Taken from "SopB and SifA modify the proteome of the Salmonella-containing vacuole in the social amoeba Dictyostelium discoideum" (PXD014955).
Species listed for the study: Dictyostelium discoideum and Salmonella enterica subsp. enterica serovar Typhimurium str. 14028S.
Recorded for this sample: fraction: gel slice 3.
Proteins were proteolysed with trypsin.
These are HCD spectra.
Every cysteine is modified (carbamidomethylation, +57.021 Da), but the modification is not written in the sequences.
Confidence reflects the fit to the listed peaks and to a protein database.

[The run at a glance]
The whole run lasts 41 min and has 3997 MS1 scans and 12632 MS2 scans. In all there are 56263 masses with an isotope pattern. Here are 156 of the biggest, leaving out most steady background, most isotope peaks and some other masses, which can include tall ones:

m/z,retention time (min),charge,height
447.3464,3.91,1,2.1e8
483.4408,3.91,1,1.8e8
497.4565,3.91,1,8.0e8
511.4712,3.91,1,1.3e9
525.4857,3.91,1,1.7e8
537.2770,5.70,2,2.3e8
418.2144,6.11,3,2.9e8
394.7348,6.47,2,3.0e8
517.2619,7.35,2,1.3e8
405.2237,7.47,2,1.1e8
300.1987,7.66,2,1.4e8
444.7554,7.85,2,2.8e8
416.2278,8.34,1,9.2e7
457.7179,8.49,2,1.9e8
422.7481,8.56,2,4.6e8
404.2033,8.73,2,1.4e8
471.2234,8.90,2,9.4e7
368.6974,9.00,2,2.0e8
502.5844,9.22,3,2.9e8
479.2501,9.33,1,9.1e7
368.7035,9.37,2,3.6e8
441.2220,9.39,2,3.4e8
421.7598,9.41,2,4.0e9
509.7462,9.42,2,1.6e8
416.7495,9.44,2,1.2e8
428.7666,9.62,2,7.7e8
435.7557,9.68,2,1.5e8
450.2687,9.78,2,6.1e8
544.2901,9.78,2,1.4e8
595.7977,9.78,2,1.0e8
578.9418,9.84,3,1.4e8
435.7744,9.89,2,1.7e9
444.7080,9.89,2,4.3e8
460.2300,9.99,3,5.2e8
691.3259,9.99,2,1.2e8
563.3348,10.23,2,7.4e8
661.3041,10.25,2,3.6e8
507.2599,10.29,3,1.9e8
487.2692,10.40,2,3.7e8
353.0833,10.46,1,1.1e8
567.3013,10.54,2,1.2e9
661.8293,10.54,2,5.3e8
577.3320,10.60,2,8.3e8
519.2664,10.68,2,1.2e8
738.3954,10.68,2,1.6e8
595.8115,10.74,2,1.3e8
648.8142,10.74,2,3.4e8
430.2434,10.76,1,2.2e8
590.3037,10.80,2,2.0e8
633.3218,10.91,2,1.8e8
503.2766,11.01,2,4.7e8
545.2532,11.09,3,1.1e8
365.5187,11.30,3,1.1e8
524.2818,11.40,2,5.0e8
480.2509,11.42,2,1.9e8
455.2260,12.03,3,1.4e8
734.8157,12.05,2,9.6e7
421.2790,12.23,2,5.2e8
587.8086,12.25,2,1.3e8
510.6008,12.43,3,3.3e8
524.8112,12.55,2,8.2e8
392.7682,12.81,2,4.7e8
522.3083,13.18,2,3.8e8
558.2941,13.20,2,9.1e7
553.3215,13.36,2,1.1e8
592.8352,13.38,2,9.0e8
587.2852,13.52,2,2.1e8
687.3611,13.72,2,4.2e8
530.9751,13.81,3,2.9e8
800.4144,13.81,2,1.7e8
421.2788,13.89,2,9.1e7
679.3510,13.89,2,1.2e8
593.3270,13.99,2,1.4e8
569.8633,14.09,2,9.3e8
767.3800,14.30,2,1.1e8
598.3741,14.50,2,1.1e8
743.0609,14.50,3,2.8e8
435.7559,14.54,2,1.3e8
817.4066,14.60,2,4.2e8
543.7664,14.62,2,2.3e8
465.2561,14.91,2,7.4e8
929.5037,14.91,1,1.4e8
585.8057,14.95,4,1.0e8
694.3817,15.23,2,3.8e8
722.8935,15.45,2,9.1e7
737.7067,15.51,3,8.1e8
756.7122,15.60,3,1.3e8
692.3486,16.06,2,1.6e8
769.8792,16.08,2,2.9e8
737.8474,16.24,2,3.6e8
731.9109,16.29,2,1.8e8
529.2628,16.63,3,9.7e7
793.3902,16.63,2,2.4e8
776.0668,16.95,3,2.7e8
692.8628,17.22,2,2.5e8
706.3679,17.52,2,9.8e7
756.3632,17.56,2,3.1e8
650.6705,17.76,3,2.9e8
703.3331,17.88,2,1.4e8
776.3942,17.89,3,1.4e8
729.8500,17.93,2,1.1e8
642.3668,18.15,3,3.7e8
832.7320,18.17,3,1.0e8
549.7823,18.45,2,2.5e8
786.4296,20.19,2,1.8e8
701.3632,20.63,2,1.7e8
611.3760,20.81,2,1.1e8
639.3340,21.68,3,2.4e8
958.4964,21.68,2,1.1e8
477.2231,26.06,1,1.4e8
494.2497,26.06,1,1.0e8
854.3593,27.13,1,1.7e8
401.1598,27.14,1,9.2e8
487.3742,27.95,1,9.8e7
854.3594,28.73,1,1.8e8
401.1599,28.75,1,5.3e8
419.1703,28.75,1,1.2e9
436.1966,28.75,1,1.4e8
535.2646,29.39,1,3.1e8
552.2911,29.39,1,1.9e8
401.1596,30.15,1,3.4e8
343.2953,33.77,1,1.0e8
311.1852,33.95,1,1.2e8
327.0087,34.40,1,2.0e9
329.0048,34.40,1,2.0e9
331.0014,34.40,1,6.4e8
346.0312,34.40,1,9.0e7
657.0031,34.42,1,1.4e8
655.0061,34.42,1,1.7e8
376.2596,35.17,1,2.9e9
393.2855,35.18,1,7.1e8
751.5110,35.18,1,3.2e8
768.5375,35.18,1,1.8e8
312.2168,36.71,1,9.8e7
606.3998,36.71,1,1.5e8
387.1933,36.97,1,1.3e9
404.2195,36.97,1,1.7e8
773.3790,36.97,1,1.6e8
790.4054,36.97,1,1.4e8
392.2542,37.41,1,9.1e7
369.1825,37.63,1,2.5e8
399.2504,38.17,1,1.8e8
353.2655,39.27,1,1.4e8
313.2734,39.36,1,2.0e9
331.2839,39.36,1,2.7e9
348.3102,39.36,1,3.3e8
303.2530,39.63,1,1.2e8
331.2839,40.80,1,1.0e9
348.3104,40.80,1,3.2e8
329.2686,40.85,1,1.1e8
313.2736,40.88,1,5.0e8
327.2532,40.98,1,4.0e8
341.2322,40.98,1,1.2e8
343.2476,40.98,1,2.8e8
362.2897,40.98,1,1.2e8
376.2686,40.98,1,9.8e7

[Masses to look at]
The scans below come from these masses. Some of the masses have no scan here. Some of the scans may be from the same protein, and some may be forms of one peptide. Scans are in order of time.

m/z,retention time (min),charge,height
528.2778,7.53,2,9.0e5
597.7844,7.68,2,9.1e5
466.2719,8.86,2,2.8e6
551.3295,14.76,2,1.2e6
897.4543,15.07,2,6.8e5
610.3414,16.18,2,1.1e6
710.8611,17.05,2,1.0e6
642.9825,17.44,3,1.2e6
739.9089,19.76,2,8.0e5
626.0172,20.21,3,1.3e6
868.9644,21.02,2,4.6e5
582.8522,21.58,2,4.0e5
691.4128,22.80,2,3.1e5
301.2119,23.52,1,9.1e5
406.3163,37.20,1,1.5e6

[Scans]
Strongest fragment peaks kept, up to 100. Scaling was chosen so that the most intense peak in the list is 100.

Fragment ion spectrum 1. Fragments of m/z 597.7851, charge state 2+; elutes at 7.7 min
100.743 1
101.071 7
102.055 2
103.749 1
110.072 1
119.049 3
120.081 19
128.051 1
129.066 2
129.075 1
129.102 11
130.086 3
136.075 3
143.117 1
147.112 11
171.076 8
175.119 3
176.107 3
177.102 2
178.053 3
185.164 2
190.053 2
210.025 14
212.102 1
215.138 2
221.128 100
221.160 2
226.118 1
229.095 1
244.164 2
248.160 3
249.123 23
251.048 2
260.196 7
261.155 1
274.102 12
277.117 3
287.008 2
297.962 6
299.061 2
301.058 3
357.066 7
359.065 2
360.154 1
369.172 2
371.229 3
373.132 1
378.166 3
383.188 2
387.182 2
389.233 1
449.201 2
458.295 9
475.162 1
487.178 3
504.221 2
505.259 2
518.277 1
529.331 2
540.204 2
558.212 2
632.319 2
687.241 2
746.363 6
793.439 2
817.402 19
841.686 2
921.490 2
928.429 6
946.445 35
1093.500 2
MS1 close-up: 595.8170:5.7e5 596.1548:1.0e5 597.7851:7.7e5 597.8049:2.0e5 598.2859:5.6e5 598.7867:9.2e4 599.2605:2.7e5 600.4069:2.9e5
Identified fragments:
147.112 y_1
260.196 y_2
389.233 y_3
518.277 y_4
632.319 y_5
746.363 y_6
817.402 y_7
946.445 y_8
1093.500 y_9
249.123 b_2
378.166 b_3
449.201 b_4
129.102 y_1-H2O
130.086 y_1-NH3
371.229 y_3-H2O
928.429 y_8-H2O
360.154 b_3-H2O
221.128 a_2
277.117 FE internal
373.132 NEE internal
487.178 NNEE internal
102.055 Imm-E
120.081 Imm-F
Suggested sequence: TFEANNEEIK
Confidence: 99%

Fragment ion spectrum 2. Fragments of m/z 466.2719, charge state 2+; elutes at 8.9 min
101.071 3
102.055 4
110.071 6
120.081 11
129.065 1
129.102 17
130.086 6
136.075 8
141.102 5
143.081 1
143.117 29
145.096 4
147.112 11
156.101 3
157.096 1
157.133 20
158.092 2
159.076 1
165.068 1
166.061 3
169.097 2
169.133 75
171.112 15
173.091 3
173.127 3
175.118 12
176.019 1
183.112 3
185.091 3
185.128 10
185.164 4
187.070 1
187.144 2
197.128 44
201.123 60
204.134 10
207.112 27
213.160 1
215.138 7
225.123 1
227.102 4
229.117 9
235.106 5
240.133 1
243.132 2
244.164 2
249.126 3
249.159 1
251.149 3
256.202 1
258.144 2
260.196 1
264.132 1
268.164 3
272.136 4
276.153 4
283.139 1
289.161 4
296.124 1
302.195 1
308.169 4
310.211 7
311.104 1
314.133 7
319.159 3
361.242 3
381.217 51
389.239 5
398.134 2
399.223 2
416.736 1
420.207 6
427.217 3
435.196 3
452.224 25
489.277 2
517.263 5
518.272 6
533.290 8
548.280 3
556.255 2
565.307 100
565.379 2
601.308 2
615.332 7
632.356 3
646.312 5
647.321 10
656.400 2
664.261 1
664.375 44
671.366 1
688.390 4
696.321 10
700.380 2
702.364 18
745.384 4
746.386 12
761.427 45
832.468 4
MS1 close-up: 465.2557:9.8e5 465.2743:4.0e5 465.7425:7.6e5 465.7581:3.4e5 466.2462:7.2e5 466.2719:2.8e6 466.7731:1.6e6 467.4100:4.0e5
Identified fragments:
175.118 y_1
289.161 y_2
452.224 y_3
565.307 y_4
664.375 y_5
761.427 y_6
381.217 y_6++
832.468 y_7
416.736 y_7++
171.112 b_2
268.164 b_3
158.092 y_1-NH3
272.136 y_2-NH3
435.196 y_3-NH3
548.280 y_4-NH3
143.117 a_2
310.211 PVL internal
136.075 Imm-Y
Suggested sequence: VAPVLYNR
Confidence: 99%

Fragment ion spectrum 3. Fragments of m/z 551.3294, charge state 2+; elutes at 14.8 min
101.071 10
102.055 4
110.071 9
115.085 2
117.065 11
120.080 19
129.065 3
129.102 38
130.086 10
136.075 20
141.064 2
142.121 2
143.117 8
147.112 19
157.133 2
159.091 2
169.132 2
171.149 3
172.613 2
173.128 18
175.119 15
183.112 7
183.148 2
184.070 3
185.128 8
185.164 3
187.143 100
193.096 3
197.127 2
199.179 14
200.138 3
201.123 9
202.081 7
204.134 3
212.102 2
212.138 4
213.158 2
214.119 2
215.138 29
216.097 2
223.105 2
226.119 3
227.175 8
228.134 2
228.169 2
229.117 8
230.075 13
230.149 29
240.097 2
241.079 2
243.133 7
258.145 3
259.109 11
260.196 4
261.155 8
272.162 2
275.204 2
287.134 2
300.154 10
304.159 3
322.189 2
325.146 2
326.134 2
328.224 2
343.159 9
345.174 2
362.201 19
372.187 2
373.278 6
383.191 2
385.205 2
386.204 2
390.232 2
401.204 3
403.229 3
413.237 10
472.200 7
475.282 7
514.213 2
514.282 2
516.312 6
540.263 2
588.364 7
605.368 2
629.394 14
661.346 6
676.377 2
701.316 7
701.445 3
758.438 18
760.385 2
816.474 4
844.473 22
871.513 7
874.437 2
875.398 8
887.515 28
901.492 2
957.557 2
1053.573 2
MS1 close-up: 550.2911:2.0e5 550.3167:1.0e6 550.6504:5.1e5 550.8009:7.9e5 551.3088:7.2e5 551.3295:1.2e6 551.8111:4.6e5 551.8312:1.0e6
Identified fragments:
147.112 y_1
261.155 y_2
362.201 y_3
475.282 y_4
588.364 y_5
701.445 y_6
816.474 y_7
887.515 y_8
215.138 b_2
401.204 b_4
514.282 b_5
129.102 y_1-H2O
130.086 y_1-NH3
345.174 y_3-NH3
197.127 b_2-H2O
383.191 b_4-H2O
187.143 a_2
300.154 IAD internal
413.237 IADI internal
Suggested sequence: TIADILITNK
Confidence: 99%

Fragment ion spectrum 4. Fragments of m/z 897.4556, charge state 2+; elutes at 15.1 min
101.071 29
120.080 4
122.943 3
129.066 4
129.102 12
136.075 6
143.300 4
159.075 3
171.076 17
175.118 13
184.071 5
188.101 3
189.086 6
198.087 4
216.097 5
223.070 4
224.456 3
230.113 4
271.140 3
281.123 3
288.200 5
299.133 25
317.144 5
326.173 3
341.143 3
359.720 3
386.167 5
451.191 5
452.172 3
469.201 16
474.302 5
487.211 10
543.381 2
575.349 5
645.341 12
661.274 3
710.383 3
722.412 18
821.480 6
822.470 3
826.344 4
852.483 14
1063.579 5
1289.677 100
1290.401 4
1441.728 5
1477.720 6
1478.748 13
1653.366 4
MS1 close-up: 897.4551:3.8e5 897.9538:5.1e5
Identified fragments:
175.118 y_1
288.200 y_2
474.302 y_4
575.349 y_5
722.412 y_6
821.480 y_7
1063.579 y_9
1289.677 y_11
645.341 y_11++
189.086 b_2
317.144 b_3
171.076 b_2-H2O
299.133 b_3-H2O
386.167 b_4-H2O
487.211 b_5-H2O
188.101 QS-CO internal
198.087 QS-H2O internal
216.097 QS internal
230.113 TQ internal
341.143 PEN internal
469.201 PENQ internal
101.071 Imm-Q
120.080 Imm-F
Suggested sequence: STQSTPENQVFTSVLR
Confidence: 99%

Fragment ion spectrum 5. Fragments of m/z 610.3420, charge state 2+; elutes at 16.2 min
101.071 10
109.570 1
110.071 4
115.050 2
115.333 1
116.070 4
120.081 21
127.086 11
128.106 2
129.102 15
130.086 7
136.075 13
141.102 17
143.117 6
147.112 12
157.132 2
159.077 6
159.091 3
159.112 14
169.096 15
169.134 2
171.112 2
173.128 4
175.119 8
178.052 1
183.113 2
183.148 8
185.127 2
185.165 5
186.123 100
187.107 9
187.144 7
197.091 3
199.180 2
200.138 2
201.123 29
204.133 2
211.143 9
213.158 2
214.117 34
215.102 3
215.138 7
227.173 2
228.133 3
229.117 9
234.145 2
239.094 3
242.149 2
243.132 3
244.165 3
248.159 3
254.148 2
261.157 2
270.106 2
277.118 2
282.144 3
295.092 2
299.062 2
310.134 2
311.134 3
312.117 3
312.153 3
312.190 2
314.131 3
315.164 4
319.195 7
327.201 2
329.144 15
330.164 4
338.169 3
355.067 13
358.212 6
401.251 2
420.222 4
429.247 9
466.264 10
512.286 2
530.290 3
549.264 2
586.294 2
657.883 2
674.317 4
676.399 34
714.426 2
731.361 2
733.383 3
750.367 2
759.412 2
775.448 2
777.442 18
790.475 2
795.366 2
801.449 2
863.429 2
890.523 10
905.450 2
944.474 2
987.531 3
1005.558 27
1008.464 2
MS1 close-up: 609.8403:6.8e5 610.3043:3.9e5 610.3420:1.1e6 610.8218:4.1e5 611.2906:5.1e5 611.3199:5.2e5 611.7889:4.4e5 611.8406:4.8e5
Identified fragments:
147.112 y_1
248.159 y_2
319.195 y_3
466.264 y_4
676.399 y_6
777.442 y_7
890.523 y_8
1005.558 y_9
214.117 b_2
329.144 b_3
129.102 y_1-H2O
130.086 y_1-NH3
197.091 b_2-NH3
311.134 b_3-H2O
312.117 b_3-NH3
186.123 a_2
183.148 PL-CO internal
187.107 VD-CO internal
187.144 IT-CO internal
201.123 DI-CO internal
211.143 PL internal
215.102 VD internal
215.138 IT internal
229.117 DI internal
261.157 LF internal
312.153 DIT-H2O internal
312.190 ITP internal
330.164 DIT internal
358.212 PLF internal
429.247 PLFA internal
530.290 PLFAT internal
120.081 Imm-F
Suggested sequence: NVDITPLFATK selected as M+1
Confidence: 99%

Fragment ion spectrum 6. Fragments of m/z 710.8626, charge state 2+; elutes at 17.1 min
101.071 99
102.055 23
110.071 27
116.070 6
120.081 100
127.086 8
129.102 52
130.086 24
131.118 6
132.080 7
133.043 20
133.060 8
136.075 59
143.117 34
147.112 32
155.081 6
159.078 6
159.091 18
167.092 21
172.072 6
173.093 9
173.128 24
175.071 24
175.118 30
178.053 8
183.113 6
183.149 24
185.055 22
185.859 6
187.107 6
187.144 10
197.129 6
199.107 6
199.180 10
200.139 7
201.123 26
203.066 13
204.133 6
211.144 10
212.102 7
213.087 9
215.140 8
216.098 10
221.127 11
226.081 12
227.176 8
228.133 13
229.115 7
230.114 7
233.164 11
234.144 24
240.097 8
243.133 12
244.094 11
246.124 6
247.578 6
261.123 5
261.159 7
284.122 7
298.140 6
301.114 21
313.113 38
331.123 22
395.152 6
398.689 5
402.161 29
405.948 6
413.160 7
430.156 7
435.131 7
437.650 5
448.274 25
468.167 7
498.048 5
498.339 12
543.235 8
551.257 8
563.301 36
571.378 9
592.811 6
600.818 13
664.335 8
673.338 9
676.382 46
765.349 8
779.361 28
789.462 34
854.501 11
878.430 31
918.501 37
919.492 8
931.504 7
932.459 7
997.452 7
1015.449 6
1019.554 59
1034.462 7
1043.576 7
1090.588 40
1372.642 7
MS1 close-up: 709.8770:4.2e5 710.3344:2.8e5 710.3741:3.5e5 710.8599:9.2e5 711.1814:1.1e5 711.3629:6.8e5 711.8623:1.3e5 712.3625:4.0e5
Identified fragments:
147.112 y_1
234.144 y_2
448.274 y_4
563.301 y_5
676.382 y_6
789.462 y_7
918.501 y_8
1019.554 y_9
1090.588 y_10
203.066 b_2
331.123 b_3
402.161 b_4
129.102 y_1-H2O
130.086 y_1-NH3
600.818 y_11-H2O++
185.055 b_2-H2O
313.113 b_3-H2O
175.071 a_2
101.071 Imm-Q
102.055 Imm-E
Suggested sequence: DSQATEIIDTLSK
Confidence: 99%

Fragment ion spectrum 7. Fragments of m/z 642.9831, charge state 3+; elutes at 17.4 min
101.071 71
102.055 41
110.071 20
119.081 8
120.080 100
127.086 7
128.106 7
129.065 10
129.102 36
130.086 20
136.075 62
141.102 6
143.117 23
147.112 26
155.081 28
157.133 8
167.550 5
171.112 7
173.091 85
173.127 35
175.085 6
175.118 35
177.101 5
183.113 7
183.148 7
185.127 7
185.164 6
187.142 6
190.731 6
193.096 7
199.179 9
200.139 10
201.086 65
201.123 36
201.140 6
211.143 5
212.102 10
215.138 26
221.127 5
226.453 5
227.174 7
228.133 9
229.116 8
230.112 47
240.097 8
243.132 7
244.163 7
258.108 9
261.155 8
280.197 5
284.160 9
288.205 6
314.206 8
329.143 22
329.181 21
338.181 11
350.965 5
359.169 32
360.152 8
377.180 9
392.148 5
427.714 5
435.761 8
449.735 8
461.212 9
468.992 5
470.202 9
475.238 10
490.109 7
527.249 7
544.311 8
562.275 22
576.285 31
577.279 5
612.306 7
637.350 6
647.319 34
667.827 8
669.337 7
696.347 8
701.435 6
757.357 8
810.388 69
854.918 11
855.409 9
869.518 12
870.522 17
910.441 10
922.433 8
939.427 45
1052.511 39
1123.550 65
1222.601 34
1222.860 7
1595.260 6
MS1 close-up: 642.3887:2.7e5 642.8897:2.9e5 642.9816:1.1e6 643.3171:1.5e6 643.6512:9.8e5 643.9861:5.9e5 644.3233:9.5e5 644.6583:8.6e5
Identified fragments:
175.118 y_1
338.181 y_2
475.238 y_3
576.285 y_4
647.319 y_5
810.388 y_6
939.427 y_7
1052.511 y_8
1123.550 y_9
562.275 y_9++
201.086 b_2
329.143 b_3
461.212 y_7-H2O++
854.918 y_14-H2O++
855.409 y_14-NH3++
173.091 a_2
143.117 VA-CO internal
157.133 AL-CO internal
171.112 VA internal
185.127 AL internal
200.139 QV-CO internal
212.102 TQ-H2O internal
215.138 LE-CO internal
228.133 QV internal
230.112 TQ internal
240.097 EQ-H2O internal
243.132 LE internal
258.108 EQ internal
329.181 TQV internal
359.169 QFT-H2O internal
377.180 QFT internal
101.071 Imm-Q
102.055 Imm-E
110.071 Imm-H
120.080 Imm-F
136.075 Imm-Y
Suggested sequence: AEQFTQVALEYATHYR
Confidence: 99%

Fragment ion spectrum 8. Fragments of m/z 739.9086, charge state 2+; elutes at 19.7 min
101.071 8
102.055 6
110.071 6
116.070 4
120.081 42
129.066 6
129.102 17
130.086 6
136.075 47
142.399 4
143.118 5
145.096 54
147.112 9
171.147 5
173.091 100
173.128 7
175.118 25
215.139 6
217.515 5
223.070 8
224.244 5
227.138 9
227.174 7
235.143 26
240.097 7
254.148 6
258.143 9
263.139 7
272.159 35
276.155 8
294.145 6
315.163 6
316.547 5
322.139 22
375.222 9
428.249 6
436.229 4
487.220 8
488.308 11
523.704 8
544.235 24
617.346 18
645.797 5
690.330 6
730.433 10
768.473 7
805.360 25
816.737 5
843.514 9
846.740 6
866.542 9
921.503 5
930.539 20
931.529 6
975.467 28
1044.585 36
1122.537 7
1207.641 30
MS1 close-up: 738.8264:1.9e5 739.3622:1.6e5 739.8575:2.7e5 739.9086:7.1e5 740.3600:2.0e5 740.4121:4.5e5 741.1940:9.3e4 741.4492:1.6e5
Identified fragments:
147.112 y_1
276.155 y_2
375.222 y_3
488.308 y_4
617.346 y_5
730.433 y_6
843.514 y_7
930.539 y_8
1044.585 y_9
1207.641 y_10
173.091 b_2
272.159 b_3
129.102 y_1-H2O
130.086 y_1-NH3
258.143 y_2-H2O
254.148 b_3-H2O
145.096 a_2
227.174 LI internal
235.143 VY-CO internal
263.139 VY internal
315.163 NSL internal
428.249 NSLI internal
102.055 Imm-E
136.075 Imm-Y
Suggested sequence: TAVYNSLIELVEK
Confidence: 99%

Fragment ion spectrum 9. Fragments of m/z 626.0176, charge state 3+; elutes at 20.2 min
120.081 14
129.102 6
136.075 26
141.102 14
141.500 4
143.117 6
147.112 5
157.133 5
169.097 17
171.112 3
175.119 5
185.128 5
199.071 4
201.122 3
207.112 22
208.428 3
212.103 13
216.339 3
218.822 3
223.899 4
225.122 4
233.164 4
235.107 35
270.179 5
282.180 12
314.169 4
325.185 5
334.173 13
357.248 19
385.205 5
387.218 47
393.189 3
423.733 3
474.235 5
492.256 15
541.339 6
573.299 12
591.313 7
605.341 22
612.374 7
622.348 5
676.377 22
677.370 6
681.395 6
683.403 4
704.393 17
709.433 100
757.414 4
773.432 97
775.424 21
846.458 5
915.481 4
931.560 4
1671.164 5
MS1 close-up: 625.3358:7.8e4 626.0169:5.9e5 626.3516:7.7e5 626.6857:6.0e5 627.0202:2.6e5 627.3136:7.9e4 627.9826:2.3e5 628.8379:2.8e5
Identified fragments:
175.119 y_1
393.189 y_3
492.256 y_4
605.341 y_5
676.377 y_6
773.432 y_7
387.218 y_7++
235.107 b_2
334.173 b_3
591.313 b_6
704.393 b_7
775.424 b_8
846.458 b_9
541.339 y_5-CH4SO
709.433 y_7-CH4SO
573.299 b_6-H2O
757.414 b_8-H2O
915.481 b_10-H2O
207.112 a_2
141.102 PA-CO internal
143.117 AV-CO internal
157.133 AL-CO internal
169.097 PA internal
171.112 AV internal
185.128 AL internal
270.179 AVV internal
282.180 PAL internal
136.075 Imm-Y
Suggested sequence: YAVVSALAASAVPALVM[Oxidation]AR
Confidence: 99%

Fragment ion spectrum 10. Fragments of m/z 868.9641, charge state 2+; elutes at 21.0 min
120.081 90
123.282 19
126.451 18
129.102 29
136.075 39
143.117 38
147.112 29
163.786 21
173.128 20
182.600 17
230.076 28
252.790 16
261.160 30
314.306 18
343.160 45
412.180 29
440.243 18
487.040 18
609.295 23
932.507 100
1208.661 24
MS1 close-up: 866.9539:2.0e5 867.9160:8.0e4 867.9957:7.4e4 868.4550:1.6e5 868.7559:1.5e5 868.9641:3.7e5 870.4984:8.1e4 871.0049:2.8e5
Identified fragments:
147.112 y_1
609.295 y_5
932.507 y_8
1208.661 y_10
230.076 b_2
343.160 b_3
129.102 y_1-H2O
412.180 b_4-H2O
136.075 Imm-Y
Suggested sequence: NDLSVYLPILYNNAK
Confidence: 90%

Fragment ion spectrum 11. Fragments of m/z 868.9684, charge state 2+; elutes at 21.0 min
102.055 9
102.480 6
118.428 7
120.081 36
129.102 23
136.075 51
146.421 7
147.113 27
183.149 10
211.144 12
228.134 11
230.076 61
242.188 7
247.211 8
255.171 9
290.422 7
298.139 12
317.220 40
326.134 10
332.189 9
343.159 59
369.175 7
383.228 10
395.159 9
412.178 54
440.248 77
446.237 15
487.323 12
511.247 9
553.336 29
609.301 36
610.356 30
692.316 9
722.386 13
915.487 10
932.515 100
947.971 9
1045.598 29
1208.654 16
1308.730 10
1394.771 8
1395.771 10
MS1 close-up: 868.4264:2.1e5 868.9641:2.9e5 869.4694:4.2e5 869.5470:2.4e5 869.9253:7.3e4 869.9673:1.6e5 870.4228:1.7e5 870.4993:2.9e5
The same precursor as scan 10 and at about the same time. Recurring here: scan 10's b_2, b_3, y_1, y_5, y_8 and y_10.
Identified fragments:
147.113 y_1
332.189 y_3
446.237 y_4
609.301 y_5
722.386 y_6
932.515 y_8
1045.598 y_9
1208.654 y_10
1394.771 y_12
230.076 b_2
343.159 b_3
692.316 b_6
129.102 y_1-H2O
915.487 y_8-NH3
326.134 b_3-NH3
412.178 b_4-H2O
511.247 b_5-H2O
183.149 LP-CO internal
211.144 LP internal
136.075 Imm-Y
1395.771 y_12 isotope
Suggested sequence: NDLSVYLPILYNNAK
Confidence: 99%

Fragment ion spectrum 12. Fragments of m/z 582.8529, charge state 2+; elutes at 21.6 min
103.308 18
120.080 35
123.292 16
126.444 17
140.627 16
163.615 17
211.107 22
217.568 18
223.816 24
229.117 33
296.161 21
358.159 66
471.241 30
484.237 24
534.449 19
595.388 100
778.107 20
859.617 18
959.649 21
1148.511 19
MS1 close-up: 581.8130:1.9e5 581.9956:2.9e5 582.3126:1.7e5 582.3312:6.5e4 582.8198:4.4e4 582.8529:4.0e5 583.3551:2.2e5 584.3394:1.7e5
Identified fragments:
595.388 y_5
229.117 b_2
358.159 b_3
471.241 b_4
211.107 b_2-H2O
Suggested sequence: [Acetyl]-SVEIVPLPLR
Confidence: 90%

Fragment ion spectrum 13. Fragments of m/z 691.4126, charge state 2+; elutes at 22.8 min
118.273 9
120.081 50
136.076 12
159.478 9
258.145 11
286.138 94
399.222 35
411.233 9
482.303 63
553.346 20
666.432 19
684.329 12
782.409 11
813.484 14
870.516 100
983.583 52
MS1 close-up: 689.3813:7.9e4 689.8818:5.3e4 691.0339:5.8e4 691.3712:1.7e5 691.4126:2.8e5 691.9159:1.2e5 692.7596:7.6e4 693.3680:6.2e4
Identified fragments:
482.303 y_4
553.346 y_5
666.432 y_6
813.484 y_7
870.516 y_8
286.138 b_3
399.222 b_4
258.145 a_3
120.081 Imm-F
Suggested sequence: DGLLIGFIAPPIR
Confidence: 99%

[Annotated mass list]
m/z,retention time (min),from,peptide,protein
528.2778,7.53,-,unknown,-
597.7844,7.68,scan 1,TFEANNEEIK,cand1
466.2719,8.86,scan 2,VAPVLYNR,cand1
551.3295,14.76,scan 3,TIADILITNK,exoc7
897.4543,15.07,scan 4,STQSTPENQVFTSVLR,manA
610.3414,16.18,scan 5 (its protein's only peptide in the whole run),NVDITPLFATK selected as M+1,xrn1 (rests on one peptide)
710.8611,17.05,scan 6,DSQATEIIDTLSK,cand1
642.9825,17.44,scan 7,AEQFTQVALEYATHYR,manA
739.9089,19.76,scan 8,TAVYNSLIELVEK,shkD
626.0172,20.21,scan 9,YAVVSALAASAVPALVM[Oxidation]AR,rpl4
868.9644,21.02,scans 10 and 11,NDLSVYLPILYNNAK,cand1
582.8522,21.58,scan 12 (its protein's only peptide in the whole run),[Acetyl]-SVEIVPLPLR,DDB_G0286707 (rests on one peptide)
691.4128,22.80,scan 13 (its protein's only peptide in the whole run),DGLLIGFIAPPIR,Uncharacterized protein (Q54XC3) (rests on one peptide)
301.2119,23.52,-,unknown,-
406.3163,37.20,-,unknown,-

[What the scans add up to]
- Scans 1, 2, 6, 10 and 11: 4 peptides of Cullin-associated NEDD8-dissociated protein 1 (cand1, Q86KD1). These scans cover residues 78-90, 387-394, 865-874 and 1049-1063 of its 1238 residues.
- Scans 4 and 7: 2 peptides of Lysosomal alpha-mannosidase (manA, P34098). These scans cover residues 218-233 and 266-281 of its 1010 residues.